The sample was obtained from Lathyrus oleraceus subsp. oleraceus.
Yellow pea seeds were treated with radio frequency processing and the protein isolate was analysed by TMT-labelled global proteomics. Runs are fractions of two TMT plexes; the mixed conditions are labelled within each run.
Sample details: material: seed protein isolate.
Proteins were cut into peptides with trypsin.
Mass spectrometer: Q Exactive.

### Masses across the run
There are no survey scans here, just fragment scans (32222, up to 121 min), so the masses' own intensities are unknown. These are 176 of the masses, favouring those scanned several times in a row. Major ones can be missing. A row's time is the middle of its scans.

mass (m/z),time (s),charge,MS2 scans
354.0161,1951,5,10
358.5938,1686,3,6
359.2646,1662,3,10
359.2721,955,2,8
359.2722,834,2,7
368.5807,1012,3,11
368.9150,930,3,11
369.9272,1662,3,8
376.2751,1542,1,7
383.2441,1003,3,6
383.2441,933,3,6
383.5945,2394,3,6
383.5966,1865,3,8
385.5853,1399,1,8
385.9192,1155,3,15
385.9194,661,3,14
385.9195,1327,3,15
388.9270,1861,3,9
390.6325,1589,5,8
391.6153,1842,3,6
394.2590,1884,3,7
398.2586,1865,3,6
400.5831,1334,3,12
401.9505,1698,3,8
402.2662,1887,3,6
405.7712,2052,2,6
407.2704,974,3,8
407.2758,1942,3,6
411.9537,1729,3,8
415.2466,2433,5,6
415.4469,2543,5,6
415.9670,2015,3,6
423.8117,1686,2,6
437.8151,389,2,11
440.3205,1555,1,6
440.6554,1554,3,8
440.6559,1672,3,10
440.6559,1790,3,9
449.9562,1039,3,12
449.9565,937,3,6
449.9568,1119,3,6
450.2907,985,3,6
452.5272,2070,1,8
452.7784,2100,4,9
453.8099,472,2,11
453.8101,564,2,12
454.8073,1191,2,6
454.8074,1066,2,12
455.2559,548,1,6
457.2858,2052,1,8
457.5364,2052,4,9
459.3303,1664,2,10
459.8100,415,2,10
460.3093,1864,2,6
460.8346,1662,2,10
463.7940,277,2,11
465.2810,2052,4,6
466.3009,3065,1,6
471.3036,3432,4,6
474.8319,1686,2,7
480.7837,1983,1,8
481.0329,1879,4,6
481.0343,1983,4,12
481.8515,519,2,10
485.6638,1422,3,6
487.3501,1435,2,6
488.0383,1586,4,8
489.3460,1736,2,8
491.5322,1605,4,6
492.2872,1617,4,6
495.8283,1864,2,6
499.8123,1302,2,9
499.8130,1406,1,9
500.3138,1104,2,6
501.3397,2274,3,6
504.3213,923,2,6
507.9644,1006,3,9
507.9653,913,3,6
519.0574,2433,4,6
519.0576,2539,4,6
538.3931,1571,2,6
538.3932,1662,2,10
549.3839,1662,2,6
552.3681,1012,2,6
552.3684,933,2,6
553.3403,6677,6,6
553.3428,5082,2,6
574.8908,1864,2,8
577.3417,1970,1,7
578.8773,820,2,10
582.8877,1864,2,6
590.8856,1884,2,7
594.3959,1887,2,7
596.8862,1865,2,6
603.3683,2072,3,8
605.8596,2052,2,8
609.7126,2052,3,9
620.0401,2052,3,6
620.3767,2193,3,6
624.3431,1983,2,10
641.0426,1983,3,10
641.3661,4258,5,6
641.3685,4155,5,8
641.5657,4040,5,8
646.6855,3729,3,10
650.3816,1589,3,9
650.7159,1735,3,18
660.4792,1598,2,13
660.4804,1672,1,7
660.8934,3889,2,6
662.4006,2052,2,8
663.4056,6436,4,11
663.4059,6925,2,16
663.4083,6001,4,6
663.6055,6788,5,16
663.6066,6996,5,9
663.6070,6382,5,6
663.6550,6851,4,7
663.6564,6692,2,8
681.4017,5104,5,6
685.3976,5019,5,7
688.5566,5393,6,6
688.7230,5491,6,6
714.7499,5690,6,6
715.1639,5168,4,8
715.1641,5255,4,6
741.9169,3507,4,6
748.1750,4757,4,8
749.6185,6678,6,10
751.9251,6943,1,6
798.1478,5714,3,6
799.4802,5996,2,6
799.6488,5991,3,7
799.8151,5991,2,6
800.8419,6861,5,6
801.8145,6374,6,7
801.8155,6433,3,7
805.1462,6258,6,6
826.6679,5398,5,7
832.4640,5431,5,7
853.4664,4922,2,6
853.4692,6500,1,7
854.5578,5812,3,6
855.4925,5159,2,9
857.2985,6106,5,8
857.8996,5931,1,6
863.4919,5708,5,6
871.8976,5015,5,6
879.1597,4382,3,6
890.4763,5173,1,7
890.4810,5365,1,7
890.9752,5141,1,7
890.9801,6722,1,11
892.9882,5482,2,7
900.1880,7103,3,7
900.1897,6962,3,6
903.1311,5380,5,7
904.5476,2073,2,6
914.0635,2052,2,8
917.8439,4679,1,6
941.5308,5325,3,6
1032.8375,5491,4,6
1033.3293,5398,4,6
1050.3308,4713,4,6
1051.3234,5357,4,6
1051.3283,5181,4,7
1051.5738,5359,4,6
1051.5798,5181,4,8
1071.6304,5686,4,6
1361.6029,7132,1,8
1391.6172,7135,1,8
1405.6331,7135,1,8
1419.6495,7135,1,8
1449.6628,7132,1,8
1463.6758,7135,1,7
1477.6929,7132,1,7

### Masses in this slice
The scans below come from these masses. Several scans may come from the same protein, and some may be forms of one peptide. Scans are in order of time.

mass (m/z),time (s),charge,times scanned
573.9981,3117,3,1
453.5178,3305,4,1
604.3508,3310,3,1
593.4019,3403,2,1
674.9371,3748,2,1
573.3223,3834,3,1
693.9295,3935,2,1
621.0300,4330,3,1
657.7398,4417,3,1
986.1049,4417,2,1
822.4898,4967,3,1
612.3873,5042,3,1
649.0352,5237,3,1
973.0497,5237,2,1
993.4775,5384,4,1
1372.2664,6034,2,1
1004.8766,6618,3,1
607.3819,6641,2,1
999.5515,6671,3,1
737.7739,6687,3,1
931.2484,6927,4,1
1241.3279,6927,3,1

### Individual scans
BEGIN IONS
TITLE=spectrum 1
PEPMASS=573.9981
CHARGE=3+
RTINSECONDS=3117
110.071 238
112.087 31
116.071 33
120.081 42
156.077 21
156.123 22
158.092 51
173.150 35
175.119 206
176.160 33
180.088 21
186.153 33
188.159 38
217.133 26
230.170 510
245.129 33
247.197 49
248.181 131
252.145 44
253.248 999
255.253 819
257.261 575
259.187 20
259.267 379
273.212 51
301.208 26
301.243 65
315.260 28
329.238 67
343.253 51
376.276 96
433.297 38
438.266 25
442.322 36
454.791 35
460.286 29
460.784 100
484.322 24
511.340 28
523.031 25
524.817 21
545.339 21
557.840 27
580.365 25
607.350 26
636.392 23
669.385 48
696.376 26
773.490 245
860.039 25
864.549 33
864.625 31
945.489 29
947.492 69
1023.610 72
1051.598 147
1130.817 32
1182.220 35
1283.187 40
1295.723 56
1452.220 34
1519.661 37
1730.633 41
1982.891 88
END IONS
Fragment matches: [(230.170, "intact tag"), (773.490, "b3"), (110.071, "Imm-H"), (175.119, "y1"), (1051.598, "b5"), (460.784, "b4^2"), (1023.610, "a5"), (947.492, "y7"), (1295.723, "b7"), (158.092, "y1-NH3"), (273.212, "a1"), (669.385, "y5"), (120.081, "Imm-F"), (112.087, "Imm-R-NH3"), (301.208, "b1")]
Best hit: (tmt)-AK(tmt)DFMPFLHR
Certainty: 0.98
From: Ribonuclease (KIW84_051821, A0A9D4WM19)

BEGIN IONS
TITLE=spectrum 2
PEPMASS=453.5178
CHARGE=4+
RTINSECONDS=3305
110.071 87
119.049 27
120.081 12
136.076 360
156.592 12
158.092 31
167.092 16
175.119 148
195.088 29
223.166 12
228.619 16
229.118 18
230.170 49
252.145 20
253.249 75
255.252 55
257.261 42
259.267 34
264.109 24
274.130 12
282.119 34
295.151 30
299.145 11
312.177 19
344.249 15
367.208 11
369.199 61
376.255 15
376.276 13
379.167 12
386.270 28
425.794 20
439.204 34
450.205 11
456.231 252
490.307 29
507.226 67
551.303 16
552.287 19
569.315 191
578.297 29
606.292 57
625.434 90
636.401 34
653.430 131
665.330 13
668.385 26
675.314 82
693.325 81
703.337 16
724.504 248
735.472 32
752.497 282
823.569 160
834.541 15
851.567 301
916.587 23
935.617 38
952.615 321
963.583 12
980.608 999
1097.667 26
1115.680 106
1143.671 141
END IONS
Fragment matches: [(980.608, "b7"), (136.076, "Imm-Y"), (952.615, "a7"), (851.567, "b6"), (752.497, "b5"), (456.231, "y4"), (724.504, "a5"), (569.315, "y5"), (823.569, "a6"), (175.119, "y1"), (1143.671, "b8"), (653.430, "b4"), (1115.680, "a8"), (625.434, "a4"), (110.071, "Imm-H"), (369.199, "y3"), (230.170, "intact tag"), (282.119, "int. SGH"), (636.401, "b4-NH3"), (439.204, "y4-NH3"), (735.472, "b5-NH3"), (158.092, "y1-NH3"), (295.151, "y2-NH3"), (195.088, "int. GH"), (386.270, "b1"), (668.385, "y6"), (264.109, "int. SGH-H2O"), (312.177, "y2"), (552.287, "y5-NH3"), (229.118, "int. VE"), (167.092, "int. GH-CO"), (551.303, "y5-H2O"), (228.619, "y4^2"), (834.541, "b6-NH3"), (156.592, "y2^2"), (963.583, "b7-NH3")]
Best hit: (tmt)-RVPAVVEYVLSGHR
Certainty: 0.99
From: Ribonuclease (KIW84_051821, A0A9D4WM19)

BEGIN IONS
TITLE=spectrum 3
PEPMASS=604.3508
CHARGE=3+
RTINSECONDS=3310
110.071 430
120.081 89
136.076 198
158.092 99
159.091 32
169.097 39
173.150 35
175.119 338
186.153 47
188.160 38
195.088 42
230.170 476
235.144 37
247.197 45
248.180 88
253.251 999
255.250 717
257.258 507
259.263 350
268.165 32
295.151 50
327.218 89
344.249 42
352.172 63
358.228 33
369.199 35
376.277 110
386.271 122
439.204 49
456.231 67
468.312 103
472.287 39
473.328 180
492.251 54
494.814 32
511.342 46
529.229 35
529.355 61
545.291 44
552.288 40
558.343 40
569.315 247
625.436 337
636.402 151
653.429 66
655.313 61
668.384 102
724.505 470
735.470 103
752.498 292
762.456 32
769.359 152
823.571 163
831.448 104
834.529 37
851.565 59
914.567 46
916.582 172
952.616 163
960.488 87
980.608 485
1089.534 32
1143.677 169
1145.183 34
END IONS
Same neutral mass as scan 2, at another charge and at about the same time. Recurring here: that scan's b6, b7, b8, y1, y3, y4, y5 and y6.
Fragment matches: [(980.608, "b7"), (230.170, "intact tag"), (724.505, "a5"), (110.071, "Imm-H"), (175.119, "y1"), (625.436, "a4"), (752.498, "b5"), (569.315, "y5"), (136.076, "Imm-Y"), (1143.677, "b8"), (823.571, "a6"), (952.616, "a7"), (636.402, "b4-NH3"), (386.271, "b1"), (831.448, "y7"), (735.470, "b5-NH3"), (468.312, "b2-NH3"), (668.384, "y6"), (158.092, "y1-NH3"), (327.218, "b4^2"), (960.488, "y8"), (456.231, "y4"), (653.429, "b4"), (352.172, "y3-NH3"), (851.565, "b6"), (295.151, "y2-NH3"), (439.204, "y4-NH3"), (552.288, "y5-NH3"), (369.199, "y3"), (268.165, "int. VPA")]
Best hit: (tmt)-RVPAVVEYVLSGHR
Certainty: 0.90
From: Ribonuclease (KIW84_051821, A0A9D4WM19)

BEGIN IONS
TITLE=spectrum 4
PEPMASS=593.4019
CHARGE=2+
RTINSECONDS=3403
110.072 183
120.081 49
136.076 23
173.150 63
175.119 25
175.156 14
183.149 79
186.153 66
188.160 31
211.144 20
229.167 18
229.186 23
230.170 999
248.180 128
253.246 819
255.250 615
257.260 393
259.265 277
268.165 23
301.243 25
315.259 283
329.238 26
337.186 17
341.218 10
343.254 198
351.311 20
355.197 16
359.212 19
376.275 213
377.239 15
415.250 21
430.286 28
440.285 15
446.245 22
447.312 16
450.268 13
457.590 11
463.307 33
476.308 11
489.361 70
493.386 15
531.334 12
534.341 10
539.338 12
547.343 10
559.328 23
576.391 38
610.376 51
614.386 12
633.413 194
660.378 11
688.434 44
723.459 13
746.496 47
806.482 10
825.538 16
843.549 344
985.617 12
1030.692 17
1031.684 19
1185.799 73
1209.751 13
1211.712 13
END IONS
Fragment matches: [(230.170, "intact tag"), (843.549, "y6"), (315.259, "a1"), (376.275, "y1"), (343.254, "b1"), (633.413, "y4"), (1185.799, "precursor"), (489.361, "y2"), (746.496, "y5"), (576.391, "y3"), (268.165, "int. PIG"), (355.197, "int. PIGS"), (825.538, "y6-H2O")]
Best hit: (tmt)-LPIGSLK(tmt)
Certainty: 0.60
Alternatives: (tmt)-IPIGSLK(tmt), 0.35
Mass alone cannot separate the I and L versions.
From: Fasciclin-like arabinogalactan protein 10 (KIW84_033783, A0A9D4XWT6)

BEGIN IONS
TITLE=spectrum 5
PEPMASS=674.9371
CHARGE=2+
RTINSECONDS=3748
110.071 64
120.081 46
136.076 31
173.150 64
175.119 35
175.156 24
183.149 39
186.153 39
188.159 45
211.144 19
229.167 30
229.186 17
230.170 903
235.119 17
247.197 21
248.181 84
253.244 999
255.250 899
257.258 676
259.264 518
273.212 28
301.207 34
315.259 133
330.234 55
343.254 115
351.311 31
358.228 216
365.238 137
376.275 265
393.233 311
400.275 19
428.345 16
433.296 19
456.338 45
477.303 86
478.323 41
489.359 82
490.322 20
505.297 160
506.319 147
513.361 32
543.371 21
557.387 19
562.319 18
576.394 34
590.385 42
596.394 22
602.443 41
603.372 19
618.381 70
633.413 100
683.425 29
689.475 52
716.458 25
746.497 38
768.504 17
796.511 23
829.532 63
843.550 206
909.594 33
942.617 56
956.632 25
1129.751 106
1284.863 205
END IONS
Fragment matches: [(230.170, "intact tag"), (393.233, "b1"), (376.275, "y1"), (843.550, "y6"), (506.319, "b2"), (365.238, "a1"), (633.413, "y4"), (489.359, "y2"), (478.323, "a2"), (746.497, "y5"), (576.394, "y3"), (136.076, "Imm-Y"), (956.632, "y7"), (716.458, "b4"), (603.372, "b3")]
Best hit: (tmt)-YLPIGSLK(tmt)
Certainty: 0.99
From: Fasciclin-like arabinogalactan protein 10 (KIW84_033783, A0A9D4XWT6)

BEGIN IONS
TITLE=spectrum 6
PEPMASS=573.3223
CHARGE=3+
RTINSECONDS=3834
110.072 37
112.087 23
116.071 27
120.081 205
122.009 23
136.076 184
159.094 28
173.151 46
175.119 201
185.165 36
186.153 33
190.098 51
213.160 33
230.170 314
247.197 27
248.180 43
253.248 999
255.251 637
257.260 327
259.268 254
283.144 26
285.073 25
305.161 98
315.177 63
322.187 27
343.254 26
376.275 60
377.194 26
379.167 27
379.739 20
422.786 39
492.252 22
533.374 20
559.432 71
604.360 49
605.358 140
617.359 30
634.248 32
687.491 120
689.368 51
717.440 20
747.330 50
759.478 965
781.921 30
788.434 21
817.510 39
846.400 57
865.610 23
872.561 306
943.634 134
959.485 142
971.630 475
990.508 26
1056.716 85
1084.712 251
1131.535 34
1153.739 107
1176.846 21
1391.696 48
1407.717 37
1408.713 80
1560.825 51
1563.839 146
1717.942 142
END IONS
Fragment matches: [(759.478, "b3"), (971.630, "b5"), (230.170, "intact tag"), (872.561, "b4"), (1084.712, "b6"), (120.081, "Imm-F"), (175.119, "y1"), (136.076, "Imm-Y"), (959.485, "y7"), (943.634, "a5"), (305.161, "y2-NH3"), (1056.716, "a6"), (559.432, "a1"), (846.400, "y6"), (747.330, "y5"), (185.165, "int. IV-CO"), (1131.535, "y9"), (213.160, "int. IV"), (634.248, "y4"), (617.359, "b7^2"), (322.187, "y2"), (112.087, "Imm-R-NH3")]
Best hit: [+229.1629]-K[+229.1629]GDIVLC[+45.9877]YFR
Certainty: 0.90
From: Ribonuclease (KIW84_051821, A0A9D4WM19)

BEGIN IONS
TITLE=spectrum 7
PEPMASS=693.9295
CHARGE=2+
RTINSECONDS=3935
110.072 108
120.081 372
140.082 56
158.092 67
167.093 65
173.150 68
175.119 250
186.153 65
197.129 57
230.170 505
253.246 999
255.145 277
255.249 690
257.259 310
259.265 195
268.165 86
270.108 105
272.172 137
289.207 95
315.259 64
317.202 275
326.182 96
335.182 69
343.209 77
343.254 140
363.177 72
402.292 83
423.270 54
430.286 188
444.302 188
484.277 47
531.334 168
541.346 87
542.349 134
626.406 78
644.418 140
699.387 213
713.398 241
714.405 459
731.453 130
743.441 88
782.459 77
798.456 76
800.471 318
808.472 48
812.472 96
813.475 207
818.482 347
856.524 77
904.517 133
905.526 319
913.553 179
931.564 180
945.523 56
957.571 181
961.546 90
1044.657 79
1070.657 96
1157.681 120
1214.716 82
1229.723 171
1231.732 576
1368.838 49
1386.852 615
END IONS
Fragment matches: [(1386.852, "precursor"), (230.170, "intact tag"), (818.482, "b6"), (800.471, "b6-H2O"), (255.145, "y2-NH3"), (317.202, "b1"), (175.119, "y1"), (430.286, "b2"), (957.571, "y9"), (931.564, "b7"), (913.553, "b7-H2O"), (531.334, "b3"), (644.418, "b4"), (272.172, "y2"), (731.453, "b5"), (326.182, "y3-NH3"), (1070.657, "y10"), (289.207, "a1"), (743.441, "y7"), (402.292, "a2"), (1044.657, "b8"), (626.406, "b4-H2O"), (856.524, "y8"), (343.209, "y3"), (158.092, "y1-NH3")]
Best hit: (tmt)-SITLSSLIAPR
Certainty: 0.99
From: Ribonuclease (KIW84_051821, A0A9D4WM19)

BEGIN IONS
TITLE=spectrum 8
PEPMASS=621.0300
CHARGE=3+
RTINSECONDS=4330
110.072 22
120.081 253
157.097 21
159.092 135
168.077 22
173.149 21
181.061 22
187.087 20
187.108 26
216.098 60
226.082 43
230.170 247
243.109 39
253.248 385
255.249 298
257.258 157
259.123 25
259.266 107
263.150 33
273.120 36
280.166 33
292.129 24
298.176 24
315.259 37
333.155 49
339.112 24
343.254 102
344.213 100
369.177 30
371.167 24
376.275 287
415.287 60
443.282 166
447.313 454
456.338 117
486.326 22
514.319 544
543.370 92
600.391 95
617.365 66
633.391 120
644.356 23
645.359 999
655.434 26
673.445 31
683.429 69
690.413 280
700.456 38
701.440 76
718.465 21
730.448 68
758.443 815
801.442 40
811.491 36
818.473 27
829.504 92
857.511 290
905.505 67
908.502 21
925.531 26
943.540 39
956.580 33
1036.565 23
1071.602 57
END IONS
Fragment matches: [(645.359, "b4"), (758.443, "b5"), (514.319, "b3"), (447.313, "y2"), (857.511, "b6"), (376.275, "y1"), (690.413, "y4"), (230.170, "intact tag"), (443.282, "b2"), (159.092, "Imm-W"), (633.391, "y3"), (344.213, "b1"), (730.448, "a5"), (905.505, "y6"), (617.365, "a4"), (216.098, "int. SQ"), (415.287, "a2"), (801.442, "y5-NH3"), (273.120, "int. SQG"), (956.580, "b7"), (818.473, "y5"), (187.108, "int. VS"), (486.326, "a3")]
Best hit: (tmt)-NVAMLVVSQGWAK(tmt)
Certainty: 0.99
From: Ribonuclease (KIW84_051821, A0A9D4WM19)

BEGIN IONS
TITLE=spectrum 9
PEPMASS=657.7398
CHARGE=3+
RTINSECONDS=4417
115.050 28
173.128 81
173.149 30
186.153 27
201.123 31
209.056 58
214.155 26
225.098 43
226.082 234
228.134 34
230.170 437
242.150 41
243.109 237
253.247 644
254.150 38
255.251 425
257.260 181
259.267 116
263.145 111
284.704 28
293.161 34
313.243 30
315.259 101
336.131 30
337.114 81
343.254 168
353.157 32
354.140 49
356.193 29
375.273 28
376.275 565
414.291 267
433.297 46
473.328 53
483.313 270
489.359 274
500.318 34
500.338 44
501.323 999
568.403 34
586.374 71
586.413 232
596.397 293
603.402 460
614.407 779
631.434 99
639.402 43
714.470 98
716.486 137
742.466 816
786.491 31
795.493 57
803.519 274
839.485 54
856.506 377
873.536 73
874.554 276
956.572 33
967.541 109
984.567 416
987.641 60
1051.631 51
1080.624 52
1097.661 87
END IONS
Fragment matches: [(501.323, "b3"), (742.466, "b5"), (614.407, "b4"), (376.275, "y1"), (603.402, "y3"), (230.170, "intact tag"), (984.567, "b7"), (856.506, "b6"), (596.397, "b4-H2O"), (874.554, "y6"), (803.519, "y5"), (489.359, "y2"), (483.313, "b3-H2O"), (414.291, "b2"), (243.109, "int. QN"), (586.413, "a4"), (343.254, "b1"), (716.486, "y4"), (967.541, "b7-NH3"), (315.259, "a1"), (714.470, "a5"), (1097.661, "b8"), (173.128, "int. SI-CO"), (586.374, "y3-NH3"), (987.641, "y7"), (839.485, "b6-NH3"), (473.328, "a3"), (1080.624, "b8-NH3"), (242.150, "int. IQ"), (228.134, "int. LN"), (956.572, "a7"), (786.491, "y5-NH3"), (201.123, "int. SI"), (356.193, "int. IQN"), (214.155, "int. IQ-CO")]
Best hit: (tmt)-IASIQNQLASLNLK(tmt)
Certainty: 0.99
From: Ribonuclease (KIW84_051821, A0A9D4WM19)

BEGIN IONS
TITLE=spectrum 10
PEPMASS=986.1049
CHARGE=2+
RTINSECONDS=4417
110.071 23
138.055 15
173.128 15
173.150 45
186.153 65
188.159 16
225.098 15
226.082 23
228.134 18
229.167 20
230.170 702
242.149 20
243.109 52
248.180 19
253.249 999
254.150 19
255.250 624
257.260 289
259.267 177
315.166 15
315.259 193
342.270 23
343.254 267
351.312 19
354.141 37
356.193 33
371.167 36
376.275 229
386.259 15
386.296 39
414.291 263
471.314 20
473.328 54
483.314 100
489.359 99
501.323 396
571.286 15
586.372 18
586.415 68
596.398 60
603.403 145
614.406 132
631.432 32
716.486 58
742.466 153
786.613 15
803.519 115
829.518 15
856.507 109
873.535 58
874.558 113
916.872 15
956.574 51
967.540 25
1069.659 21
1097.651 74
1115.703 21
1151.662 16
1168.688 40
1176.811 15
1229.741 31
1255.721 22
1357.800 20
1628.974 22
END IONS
The same neutral mass as scan 9, at another charge and at about the same time. Shared peaks include scan 9's b6, b8, y1, y2, y3, y4, y5 and y6.
Fragment matches: [(230.170, "intact tag"), (501.323, "b3"), (343.254, "b1"), (414.291, "b2"), (376.275, "y1"), (315.259, "a1"), (742.466, "b5"), (603.403, "y3"), (614.406, "b4"), (803.519, "y5"), (874.558, "y6"), (856.507, "b6"), (483.314, "b3-H2O"), (489.359, "y2"), (1097.651, "b8"), (586.415, "a4"), (596.398, "b4-H2O"), (716.486, "y4"), (473.328, "a3"), (243.109, "int. QN"), (1168.688, "b9"), (386.296, "a2"), (371.167, "int. QNQ"), (356.193, "int. IQN"), (1229.741, "y9"), (967.540, "b7-NH3"), (1255.721, "b10"), (1069.659, "a8"), (1115.703, "y8"), (1357.800, "y10"), (242.149, "int. IQ"), (586.372, "y3-NH3"), (228.134, "int. LN"), (1151.662, "b9-NH3"), (315.166, "int. SLN")]
Best hit: (tmt)-IASIQNQLASLNLK(tmt)
Certainty: 0.99
From: Ribonuclease (KIW84_051821, A0A9D4WM19)

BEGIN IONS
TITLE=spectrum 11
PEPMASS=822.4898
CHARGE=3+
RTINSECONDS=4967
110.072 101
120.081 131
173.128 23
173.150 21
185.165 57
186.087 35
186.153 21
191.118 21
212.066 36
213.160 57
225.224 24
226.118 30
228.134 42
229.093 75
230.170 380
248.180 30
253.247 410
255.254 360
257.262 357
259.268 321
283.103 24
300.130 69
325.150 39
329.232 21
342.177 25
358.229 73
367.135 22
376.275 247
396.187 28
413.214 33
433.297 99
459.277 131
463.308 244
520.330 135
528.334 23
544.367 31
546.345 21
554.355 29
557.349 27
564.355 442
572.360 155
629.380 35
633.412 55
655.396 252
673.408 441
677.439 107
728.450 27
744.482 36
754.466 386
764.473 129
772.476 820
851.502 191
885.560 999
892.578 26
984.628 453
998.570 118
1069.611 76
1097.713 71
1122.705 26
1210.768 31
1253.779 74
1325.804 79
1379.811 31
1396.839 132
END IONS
Fragment matches: [(885.560, "b6"), (772.476, "b5"), (984.628, "b7"), (564.355, "y3"), (673.408, "b4"), (754.466, "b5-H2O"), (230.170, "intact tag"), (655.396, "b4-H2O"), (376.275, "y1"), (463.308, "y2"), (851.502, "y6"), (572.360, "b3"), (1396.839, "b11"), (120.081, "Imm-F"), (459.277, "b2"), (764.473, "y5"), (998.570, "y7"), (677.439, "y4"), (1325.804, "b10"), (1069.611, "y8"), (229.093, "int. NN"), (358.229, "b1"), (1097.713, "b8"), (300.130, "int. NNA"), (213.160, "int. VL"), (185.165, "int. VL-CO"), (228.134, "int. LN"), (744.482, "a5"), (186.087, "int. NA"), (413.214, "int. LNNA"), (1379.811, "b11-NH3"), (544.367, "a3"), (554.355, "b3-H2O"), (342.177, "int. LNN"), (546.345, "y3-H2O")]
Best hit: (tmt)-QTITVLVLNNAAFSSITSK(tmt)
Certainty: 0.99
From: Fasciclin-like arabinogalactan protein 10 (KIW84_033783, A0A9D4XWT6)

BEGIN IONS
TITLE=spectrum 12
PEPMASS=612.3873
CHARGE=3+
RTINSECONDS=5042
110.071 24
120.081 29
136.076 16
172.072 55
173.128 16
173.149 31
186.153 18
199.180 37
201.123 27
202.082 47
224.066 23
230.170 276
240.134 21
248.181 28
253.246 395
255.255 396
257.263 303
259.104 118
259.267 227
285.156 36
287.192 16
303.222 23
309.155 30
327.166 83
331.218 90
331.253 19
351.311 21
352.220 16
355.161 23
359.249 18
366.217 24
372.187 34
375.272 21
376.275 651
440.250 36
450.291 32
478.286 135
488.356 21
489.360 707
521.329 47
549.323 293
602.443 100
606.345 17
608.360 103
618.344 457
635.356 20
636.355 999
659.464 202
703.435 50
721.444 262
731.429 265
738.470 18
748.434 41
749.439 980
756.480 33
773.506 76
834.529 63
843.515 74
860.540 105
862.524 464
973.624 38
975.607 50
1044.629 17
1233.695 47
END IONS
Fragment matches: [(636.355, "b4"), (749.439, "b5"), (489.360, "y2"), (376.275, "y1"), (862.524, "b6"), (618.344, "b4-H2O"), (549.323, "b3"), (230.170, "intact tag"), (731.429, "b5-H2O"), (721.444, "a5"), (659.464, "y4"), (478.286, "b2"), (259.104, "int. SNG"), (860.540, "y6"), (608.360, "a4"), (602.443, "y3"), (331.218, "b1"), (773.506, "y5"), (843.515, "y6-NH3"), (834.529, "a6"), (172.072, "int. NG"), (975.607, "b7"), (202.082, "int. SN"), (521.329, "a3"), (1233.695, "b10"), (973.624, "y7"), (285.156, "int. NGL"), (372.187, "int. LSNG"), (756.480, "y5-NH3"), (450.291, "a2"), (120.081, "Imm-F"), (201.123, "int. SL"), (303.222, "a1"), (359.249, "y1-NH3"), (1044.629, "b8-H2O"), (173.128, "int. SL-CO")]
Best hit: (tmt)-TFASLILSNGLIK(tmt)
Certainty: 0.99
From: Fasciclin-like arabinogalactan protein 10 (KIW84_033783, A0A9D4XWT6)

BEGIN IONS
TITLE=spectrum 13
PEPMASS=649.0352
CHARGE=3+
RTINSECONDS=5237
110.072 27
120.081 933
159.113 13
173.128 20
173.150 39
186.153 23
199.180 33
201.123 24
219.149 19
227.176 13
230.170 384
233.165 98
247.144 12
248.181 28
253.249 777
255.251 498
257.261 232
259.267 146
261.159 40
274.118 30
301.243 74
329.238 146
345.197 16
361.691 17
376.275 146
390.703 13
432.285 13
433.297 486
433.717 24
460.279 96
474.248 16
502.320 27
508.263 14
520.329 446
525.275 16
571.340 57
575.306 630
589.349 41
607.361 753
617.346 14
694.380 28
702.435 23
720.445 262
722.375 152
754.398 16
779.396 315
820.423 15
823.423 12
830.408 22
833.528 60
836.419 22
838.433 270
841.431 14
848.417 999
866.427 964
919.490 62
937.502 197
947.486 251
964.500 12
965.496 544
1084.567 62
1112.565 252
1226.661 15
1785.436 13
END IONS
Fragment matches: [(848.417, "b6-H2O"), (866.427, "b6"), (120.081, "Imm-F"), (607.361, "y4"), (575.306, "b3"), (965.496, "b7"), (433.297, "y2"), (520.329, "y3"), (230.170, "intact tag"), (779.396, "b5"), (838.433, "a6"), (720.445, "y5"), (1112.565, "b8"), (947.486, "b7-H2O"), (937.502, "a7"), (722.375, "b4"), (329.238, "b1"), (376.275, "y1"), (233.165, "int. FL-CO"), (460.279, "b2"), (301.243, "a1"), (1084.567, "a8"), (833.528, "y6"), (589.349, "y4-H2O"), (261.159, "int. FL"), (199.180, "int. LL-CO"), (694.380, "a4"), (502.320, "y3-H2O"), (201.123, "int. LS"), (702.435, "y5-H2O"), (173.128, "int. LS-CO"), (219.149, "int. VF-CO"), (432.285, "a2"), (227.176, "int. LL"), (247.144, "int. VF")]
Best hit: (tmt)-VMDFGSVFLLSSGK(tmt)
Certainty: 0.99
From: Ribonuclease (KIW84_051821, A0A9D4WM19)

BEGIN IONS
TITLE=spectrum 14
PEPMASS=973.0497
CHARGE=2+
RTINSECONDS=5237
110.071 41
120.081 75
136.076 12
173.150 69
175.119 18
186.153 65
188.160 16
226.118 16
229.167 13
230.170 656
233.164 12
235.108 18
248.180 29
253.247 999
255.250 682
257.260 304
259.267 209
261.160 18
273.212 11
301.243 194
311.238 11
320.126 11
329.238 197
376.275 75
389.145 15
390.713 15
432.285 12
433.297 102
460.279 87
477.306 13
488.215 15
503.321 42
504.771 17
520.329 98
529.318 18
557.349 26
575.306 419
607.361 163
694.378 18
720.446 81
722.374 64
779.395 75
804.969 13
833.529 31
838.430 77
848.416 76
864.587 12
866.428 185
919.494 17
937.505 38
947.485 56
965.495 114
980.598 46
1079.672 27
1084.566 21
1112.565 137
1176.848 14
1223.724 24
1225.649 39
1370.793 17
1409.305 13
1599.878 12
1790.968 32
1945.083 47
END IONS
The same neutral mass as scan 13, in a different charge state and at about the same time. The peaks in common include that scan's b7, b8, y1, y2, y3, y4, y5 and y6.
Fragment matches: [(230.170, "intact tag"), (575.306, "b3"), (329.238, "b1"), (301.243, "a1"), (866.428, "b6"), (607.361, "y4"), (1112.565, "b8"), (965.495, "b7"), (433.297, "y2"), (520.329, "y3"), (460.279, "b2"), (720.446, "y5"), (838.430, "a6"), (848.416, "b6-H2O"), (376.275, "y1"), (120.081, "Imm-F"), (779.395, "b5"), (722.374, "b4"), (947.485, "b7-H2O"), (1945.083, "precursor"), (980.598, "y7"), (1225.649, "b9"), (937.505, "a7"), (833.529, "y6"), (1079.672, "y8"), (1223.724, "y10"), (1084.566, "a8"), (694.378, "a4"), (1370.793, "y11"), (432.285, "a2"), (320.126, "int. DFG")]
Best hit: (tmt)-VMDFGSVFLLSSGK(tmt)
Certainty: 0.99
From: Ribonuclease (KIW84_051821, A0A9D4WM19)

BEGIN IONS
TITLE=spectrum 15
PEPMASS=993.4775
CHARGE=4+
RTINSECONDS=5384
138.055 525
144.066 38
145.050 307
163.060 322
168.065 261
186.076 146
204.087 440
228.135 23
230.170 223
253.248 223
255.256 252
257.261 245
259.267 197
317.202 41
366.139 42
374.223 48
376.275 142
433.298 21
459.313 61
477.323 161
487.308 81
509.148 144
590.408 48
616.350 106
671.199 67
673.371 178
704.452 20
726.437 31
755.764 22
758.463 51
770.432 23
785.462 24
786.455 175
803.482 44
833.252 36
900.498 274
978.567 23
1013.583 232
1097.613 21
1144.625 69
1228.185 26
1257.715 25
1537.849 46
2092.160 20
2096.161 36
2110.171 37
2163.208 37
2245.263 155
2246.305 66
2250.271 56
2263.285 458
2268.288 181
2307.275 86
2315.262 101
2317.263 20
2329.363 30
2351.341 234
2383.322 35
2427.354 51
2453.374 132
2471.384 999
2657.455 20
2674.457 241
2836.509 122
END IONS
Fragment matches: none made
Best hit: unassigned

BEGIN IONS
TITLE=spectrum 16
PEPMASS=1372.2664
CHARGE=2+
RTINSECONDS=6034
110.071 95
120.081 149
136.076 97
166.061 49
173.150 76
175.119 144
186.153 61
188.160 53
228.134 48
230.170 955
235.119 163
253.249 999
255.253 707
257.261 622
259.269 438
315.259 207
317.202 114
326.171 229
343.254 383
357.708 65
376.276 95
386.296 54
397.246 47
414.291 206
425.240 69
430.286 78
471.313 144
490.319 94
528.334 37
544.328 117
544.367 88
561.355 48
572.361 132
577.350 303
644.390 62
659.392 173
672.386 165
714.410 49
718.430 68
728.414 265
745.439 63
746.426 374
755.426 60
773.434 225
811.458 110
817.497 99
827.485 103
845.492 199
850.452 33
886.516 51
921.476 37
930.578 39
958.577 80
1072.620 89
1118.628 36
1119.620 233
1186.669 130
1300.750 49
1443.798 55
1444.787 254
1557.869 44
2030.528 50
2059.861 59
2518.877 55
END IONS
Fragment matches: none made
Best hit: unidentified
A peptide near this m/z would explain some peaks: (tmt)-LAGTSSVINNLPLDVVAATFNLQR (2+, m/z 1371.77): y1 175.119, b2 414.291, b3 471.313, b4 572.361, b5 659.392, b6 746.426, b7 845.492, b8 958.577, b9 1072.620, y10 1118.628, b10 1186.669, y13 1443.798

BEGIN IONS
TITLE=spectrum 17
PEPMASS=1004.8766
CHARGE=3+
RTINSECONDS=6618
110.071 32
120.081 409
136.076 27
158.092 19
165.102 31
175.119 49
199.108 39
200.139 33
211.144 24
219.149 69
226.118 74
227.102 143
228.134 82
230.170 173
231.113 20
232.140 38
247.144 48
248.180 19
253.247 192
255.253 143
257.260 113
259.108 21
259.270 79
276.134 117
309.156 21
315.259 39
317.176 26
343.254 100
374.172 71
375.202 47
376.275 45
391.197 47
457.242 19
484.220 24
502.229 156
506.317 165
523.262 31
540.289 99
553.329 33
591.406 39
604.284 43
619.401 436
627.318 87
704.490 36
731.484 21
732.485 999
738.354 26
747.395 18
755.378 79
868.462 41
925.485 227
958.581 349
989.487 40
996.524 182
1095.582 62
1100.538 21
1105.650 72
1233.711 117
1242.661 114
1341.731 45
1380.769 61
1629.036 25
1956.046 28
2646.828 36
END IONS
Fragment matches: [(732.485, "b4"), (619.401, "b3"), (120.081, "Imm-F"), (958.581, "b6"), (925.485, "y9-CH4SO"), (996.524, "y10-CH4SO"), (230.170, "intact tag"), (506.317, "b2"), (502.229, "int. PEFQ"), (227.102, "int. PE"), (1233.711, "b8"), (276.134, "int. FQ"), (1242.661, "y12-CH4SO"), (343.254, "b1"), (540.289, "y5-CH4SO"), (627.318, "y6-CH4SO"), (228.134, "int. VQ"), (755.378, "y7-CH4SO"), (226.118, "int. PQ"), (1105.650, "b7"), (374.172, "int. PEF"), (219.149, "int. FV-CO"), (1095.582, "y11-CH4SO"), (1380.769, "b9"), (175.119, "y1"), (247.144, "int. FV"), (375.202, "int. QFV"), (1341.731, "y13-CH4SO"), (604.284, "y5"), (868.462, "y8-CH4SO"), (989.487, "y9"), (199.108, "int. PE-CO"), (315.259, "a1"), (591.406, "a3"), (232.140, "y2"), (704.490, "a4"), (200.139, "int. VQ-CO"), (136.076, "Imm-Y"), (211.144, "int. LP"), (158.092, "y1-NH3")]
Best hit: (tmt)-IYLLPEFQFVQVFVAGIQSPQM(ox)GR
Certainty: 0.99
From: Ribonuclease (KIW84_051821, A0A9D4WM19)

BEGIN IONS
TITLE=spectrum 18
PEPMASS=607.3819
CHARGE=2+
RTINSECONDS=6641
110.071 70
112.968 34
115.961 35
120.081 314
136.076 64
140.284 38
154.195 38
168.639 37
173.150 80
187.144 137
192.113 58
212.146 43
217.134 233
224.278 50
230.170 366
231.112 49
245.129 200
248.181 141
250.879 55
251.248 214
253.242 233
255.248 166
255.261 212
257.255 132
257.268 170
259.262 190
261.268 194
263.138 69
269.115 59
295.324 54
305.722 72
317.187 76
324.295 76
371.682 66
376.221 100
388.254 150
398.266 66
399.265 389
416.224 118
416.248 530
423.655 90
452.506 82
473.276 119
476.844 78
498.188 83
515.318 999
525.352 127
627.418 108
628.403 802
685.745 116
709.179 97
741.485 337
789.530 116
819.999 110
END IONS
Fragment matches: [(515.318, "b2"), (628.403, "b3"), (416.248, "b1"), (230.170, "intact tag"), (741.485, "b4"), (120.081, "Imm-F"), (388.254, "a1"), (473.276, "y4"), (376.221, "y3")]
Best hit: (tmt)-WVILPPFL
Certainty: 0.95
From: 3-oxo-5-alpha-steroid 4-dehydrogenase C-terminal domain-containing protein (KIW84_020726, A0A9D4Y6G0)

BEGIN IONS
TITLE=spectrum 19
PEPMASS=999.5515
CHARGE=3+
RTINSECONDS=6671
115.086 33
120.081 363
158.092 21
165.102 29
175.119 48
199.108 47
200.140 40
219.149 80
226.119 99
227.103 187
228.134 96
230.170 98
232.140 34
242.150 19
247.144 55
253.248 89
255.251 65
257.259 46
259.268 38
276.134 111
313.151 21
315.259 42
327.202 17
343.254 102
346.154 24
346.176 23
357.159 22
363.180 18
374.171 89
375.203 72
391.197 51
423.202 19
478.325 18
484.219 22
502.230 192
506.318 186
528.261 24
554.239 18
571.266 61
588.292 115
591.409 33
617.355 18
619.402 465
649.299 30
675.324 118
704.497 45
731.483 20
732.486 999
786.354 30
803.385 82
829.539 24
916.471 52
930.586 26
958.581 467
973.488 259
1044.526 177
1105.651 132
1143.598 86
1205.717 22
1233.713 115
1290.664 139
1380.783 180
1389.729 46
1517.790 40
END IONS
Compared with scan 17, the neutral mass is about 15.98 Da lighter. The peaks in common include scan 17's b3, b4, b6, b7, b8, b9, y1 and y2.
Fragment matches: [(732.486, "b4"), (958.581, "b6"), (619.402, "b3"), (120.081, "Imm-F"), (973.488, "y9"), (502.230, "int. PEFQ"), (227.103, "int. PE"), (506.318, "b2"), (1380.783, "b9"), (1044.526, "y10"), (1290.664, "y12"), (1105.651, "b7"), (675.324, "y6"), (588.292, "y5"), (1233.713, "b8"), (276.134, "int. FQ"), (343.254, "b1"), (226.119, "int. PQ"), (230.170, "intact tag"), (228.134, "int. VQ"), (374.171, "int. PEF"), (1143.598, "y11"), (803.385, "y7"), (219.149, "int. FV-CO"), (375.203, "int. QFV"), (571.266, "y5-NH3"), (247.144, "int. FV"), (916.471, "y8"), (175.119, "y1"), (199.108, "int. PE-CO"), (1389.729, "y13"), (315.259, "a1"), (1517.790, "y14"), (200.140, "int. VQ-CO"), (232.140, "y2"), (591.409, "a3"), (786.354, "y7-NH3"), (649.299, "int. PEFQF"), (930.586, "a6"), (829.539, "b5"), (346.154, "y3-NH3"), (357.159, "int. PQM"), (1205.717, "a8"), (158.092, "y1-NH3"), (313.151, "int. QSP"), (423.202, "int. FQF"), (242.150, "int. IQ"), (478.325, "a2"), (363.180, "y3"), (327.202, "int. VQV")]
Best hit: (tmt)-IYLLPEFQFVQVFVAGIQSPQMGR
Certainty: 0.99
From: Ribonuclease (KIW84_051821, A0A9D4WM19)

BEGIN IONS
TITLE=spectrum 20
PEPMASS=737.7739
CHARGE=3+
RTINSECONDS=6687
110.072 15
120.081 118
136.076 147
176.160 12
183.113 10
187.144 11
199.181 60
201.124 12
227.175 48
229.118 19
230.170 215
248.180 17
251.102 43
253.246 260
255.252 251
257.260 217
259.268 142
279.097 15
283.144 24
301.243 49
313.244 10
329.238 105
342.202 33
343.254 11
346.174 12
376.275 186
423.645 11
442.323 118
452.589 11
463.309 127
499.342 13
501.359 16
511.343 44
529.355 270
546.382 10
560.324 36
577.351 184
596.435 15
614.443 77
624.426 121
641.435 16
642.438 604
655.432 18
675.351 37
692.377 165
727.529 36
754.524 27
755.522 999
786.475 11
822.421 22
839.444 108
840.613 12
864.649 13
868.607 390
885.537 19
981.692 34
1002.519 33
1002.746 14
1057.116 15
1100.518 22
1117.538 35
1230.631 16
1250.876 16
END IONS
Fragment matches: [(755.522, "b5"), (642.438, "b4"), (868.607, "b6"), (529.355, "b3"), (230.170, "intact tag"), (376.275, "y1"), (577.351, "y3"), (692.377, "y4"), (136.076, "Imm-Y"), (463.309, "y2"), (624.426, "b4-H2O"), (442.323, "b2"), (120.081, "Imm-F"), (839.444, "y5"), (329.238, "b1"), (614.443, "a4"), (199.181, "int. LL-CO"), (301.243, "a1"), (227.175, "int. LL"), (511.343, "b3-H2O"), (251.102, "int. DY-CO"), (675.351, "y4-NH3"), (727.529, "a5"), (560.324, "y3-NH3"), (1117.538, "y7"), (981.692, "b7"), (1002.519, "y6"), (342.202, "int. LLD"), (1100.518, "y7-NH3"), (822.421, "y5-NH3"), (229.118, "int. LD"), (1230.631, "y8"), (501.359, "a3"), (279.097, "int. DY"), (840.613, "a6"), (201.124, "int. LS"), (183.113, "int. LS-H2O")]
Best hit: (tmt)-VLSLLILLDYFDNSK(tmt)
Certainty: 0.99
From: Fasciclin-like arabinogalactan protein 10 (KIW84_033783, A0A9D4XWT6)

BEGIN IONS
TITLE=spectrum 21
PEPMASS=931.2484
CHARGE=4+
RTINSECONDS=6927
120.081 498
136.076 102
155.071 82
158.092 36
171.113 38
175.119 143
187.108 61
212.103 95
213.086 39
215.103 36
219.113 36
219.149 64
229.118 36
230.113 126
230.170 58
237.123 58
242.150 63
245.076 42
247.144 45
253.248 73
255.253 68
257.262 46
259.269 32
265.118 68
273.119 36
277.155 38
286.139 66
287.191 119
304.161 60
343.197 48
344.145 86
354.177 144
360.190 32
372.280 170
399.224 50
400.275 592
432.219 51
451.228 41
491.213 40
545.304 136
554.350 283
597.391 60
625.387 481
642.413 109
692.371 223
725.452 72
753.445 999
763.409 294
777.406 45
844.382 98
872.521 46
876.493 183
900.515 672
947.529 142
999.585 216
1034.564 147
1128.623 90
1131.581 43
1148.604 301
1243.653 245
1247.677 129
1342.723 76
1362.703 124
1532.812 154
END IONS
Fragment matches: [(753.445, "b6"), (900.515, "b7"), (400.275, "b2"), (120.081, "Imm-F"), (625.387, "b5"), (1148.604, "y10"), (763.409, "y6"), (554.350, "b4"), (1243.653, "b10"), (692.371, "y5"), (999.585, "b8"), (876.493, "y7"), (372.280, "a2"), (1532.812, "y14"), (1034.564, "y9"), (354.177, "int. PGAQ"), (175.119, "y1"), (947.529, "y8"), (545.304, "y4"), (1247.677, "y11"), (230.113, "int. QT"), (1362.703, "y12"), (287.191, "b1"), (136.076, "Imm-Y"), (212.103, "int. QT-H2O"), (1128.623, "b9"), (344.145, "int. VED"), (1342.723, "b11"), (725.452, "a6"), (265.118, "int. TY"), (286.139, "int. GLD"), (219.149, "int. FV-CO"), (242.150, "int. QL"), (187.108, "int. DV-CO"), (597.391, "a5"), (304.161, "y2"), (237.123, "int. TY-CO"), (230.170, "intact tag"), (432.219, "y3"), (399.224, "int. LGLD"), (343.197, "int. LTQ"), (872.521, "a7"), (247.144, "int. FV"), (1131.581, "y10-NH3"), (245.076, "int. ED"), (491.213, "int. FVED"), (171.113, "int. LG"), (277.155, "int. YL"), (273.119, "int. NSA"), (158.092, "y1-NH3"), (229.118, "int. VE"), (219.113, "int. AF"), (215.103, "int. DV")]
Best hit: (tmt)-GIPGAQFVEDVQTYLTQLGLDVNSALAFLQER
Certainty: 0.99
From: Prefoldin subunit 3 (KIW84_014443, A0A9D5BN69)

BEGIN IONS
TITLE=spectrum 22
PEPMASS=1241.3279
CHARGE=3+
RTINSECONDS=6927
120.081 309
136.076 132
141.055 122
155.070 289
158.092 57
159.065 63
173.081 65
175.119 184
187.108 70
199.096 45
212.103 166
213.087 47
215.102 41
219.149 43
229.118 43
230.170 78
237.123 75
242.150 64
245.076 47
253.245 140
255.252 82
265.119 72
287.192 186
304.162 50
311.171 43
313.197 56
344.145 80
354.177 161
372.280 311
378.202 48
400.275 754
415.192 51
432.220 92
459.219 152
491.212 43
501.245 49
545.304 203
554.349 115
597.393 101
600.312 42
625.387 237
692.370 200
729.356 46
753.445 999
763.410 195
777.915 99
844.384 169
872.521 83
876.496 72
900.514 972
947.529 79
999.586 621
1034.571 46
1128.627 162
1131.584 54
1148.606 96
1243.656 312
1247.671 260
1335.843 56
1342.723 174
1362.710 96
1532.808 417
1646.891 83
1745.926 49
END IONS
Same neutral mass as scan 21, in a different charge state and at about the same time. The peaks in common include scan 21's y6, y7, y8, y9, y10, y11, y12 and y14.
Fragment matches: [(753.445, "b6"), (900.514, "b7"), (400.275, "b2"), (999.586, "b8"), (1532.808, "y14"), (1243.656, "b10"), (372.280, "a2"), (120.081, "Imm-F"), (1247.671, "y11"), (625.387, "b5"), (545.304, "y4"), (692.370, "y5"), (763.410, "y6"), (287.192, "b1"), (175.119, "y1"), (1342.723, "b11"), (1128.627, "b9"), (354.177, "int. PGAQ"), (136.076, "Imm-Y"), (554.349, "b4"), (597.393, "a5"), (1362.710, "y12"), (1148.606, "y10"), (432.220, "y3"), (872.521, "a7"), (344.145, "int. VED"), (947.529, "y8"), (230.170, "intact tag"), (237.123, "int. TY-CO"), (876.496, "y7"), (265.119, "int. TY"), (187.108, "int. DV-CO"), (242.150, "int. QL"), (158.092, "y1-NH3"), (1131.584, "y10-NH3"), (415.192, "y3-NH3"), (304.162, "y2"), (501.245, "int. PGAQF"), (378.202, "int. TYL"), (245.076, "int. ED"), (1034.571, "y9"), (491.212, "int. FVED"), (229.118, "int. VE"), (600.312, "int. PGAQFV"), (215.102, "int. DV")]
Best hit: (tmt)-GIPGAQFVEDVQTYLTQLGLDVNSALAFLQER
Certainty: 0.99
From: Prefoldin subunit 3 (KIW84_014443, A0A9D5BN69)

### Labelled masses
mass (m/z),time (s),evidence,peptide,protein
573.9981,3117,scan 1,(tmt)-AK(tmt)DFMPFLHR,Ribonuclease (A0A9D4WM19)
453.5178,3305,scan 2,(tmt)-RVPAVVEYVLSGHR,Ribonuclease (A0A9D4WM19)
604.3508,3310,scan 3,(tmt)-RVPAVVEYVLSGHR,Ribonuclease (A0A9D4WM19)
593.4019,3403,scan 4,(tmt)-LPIGSLK(tmt) (I or L uncertain),Fasciclin-like arabinogalactan protein 10 (A0A9D4XWT6)
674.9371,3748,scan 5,(tmt)-YLPIGSLK(tmt),Fasciclin-like arabinogalactan protein 10 (A0A9D4XWT6)
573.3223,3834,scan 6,[+229.1629]-K[+229.1629]GDIVLC[+45.9877]YFR,Ribonuclease (A0A9D4WM19)
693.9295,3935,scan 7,(tmt)-SITLSSLIAPR,Ribonuclease (A0A9D4WM19)
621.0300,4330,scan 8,(tmt)-NVAMLVVSQGWAK(tmt),Ribonuclease (A0A9D4WM19)
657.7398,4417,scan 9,(tmt)-IASIQNQLASLNLK(tmt),Ribonuclease (A0A9D4WM19)
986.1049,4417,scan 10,(tmt)-IASIQNQLASLNLK(tmt),Ribonuclease (A0A9D4WM19)
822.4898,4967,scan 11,(tmt)-QTITVLVLNNAAFSSITSK(tmt),Fasciclin-like arabinogalactan protein 10 (A0A9D4XWT6)
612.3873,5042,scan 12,(tmt)-TFASLILSNGLIK(tmt),Fasciclin-like arabinogalactan protein 10 (A0A9D4XWT6)
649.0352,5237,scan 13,(tmt)-VMDFGSVFLLSSGK(tmt),Ribonuclease (A0A9D4WM19)
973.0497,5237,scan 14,(tmt)-VMDFGSVFLLSSGK(tmt),Ribonuclease (A0A9D4WM19)
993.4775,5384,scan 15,unlabelled,-
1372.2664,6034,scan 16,unlabelled,-
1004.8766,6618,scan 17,(tmt)-IYLLPEFQFVQVFVAGIQSPQM(ox)GR,Ribonuclease (A0A9D4WM19)
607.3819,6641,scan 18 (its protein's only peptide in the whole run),(tmt)-WVILPPFL,3-oxo-5-alpha-steroid 4-dehydrogenase C-terminal domain-containing protein (A0A9D4Y6G0) (rests on one peptide)
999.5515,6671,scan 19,(tmt)-IYLLPEFQFVQVFVAGIQSPQMGR,Ribonuclease (A0A9D4WM19)
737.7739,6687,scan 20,(tmt)-VLSLLILLDYFDNSK(tmt),Fasciclin-like arabinogalactan protein 10 (A0A9D4XWT6)
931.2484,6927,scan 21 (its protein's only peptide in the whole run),(tmt)-GIPGAQFVEDVQTYLTQLGLDVNSALAFLQER,Prefoldin subunit 3 (A0A9D5BN69) (rests on one peptide)
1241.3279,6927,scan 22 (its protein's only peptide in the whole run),(tmt)-GIPGAQFVEDVQTYLTQLGLDVNSALAFLQER,Prefoldin subunit 3 (A0A9D5BN69) (rests on one peptide)

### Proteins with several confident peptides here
- Scans 1, 2, 3, 6, 7, 8, 9, 10, 13, 14, 17 and 19: 8 peptides of Ribonuclease (KIW84_051821, A0A9D4WM19). These scans cover residues 43-53, 105-117, 204-227, 478-491, 576-585, 588-601, 758-771 and 783-792 of its 989 residues.
- Scans 4, 5, 11, 12 and 20: 5 peptides of Fasciclin-like arabinogalactan protein 10 (KIW84_033783, A0A9D4XWT6). These scans cover residues 56-74, 83-97, 198-210 and 258-265 of its 424 residues.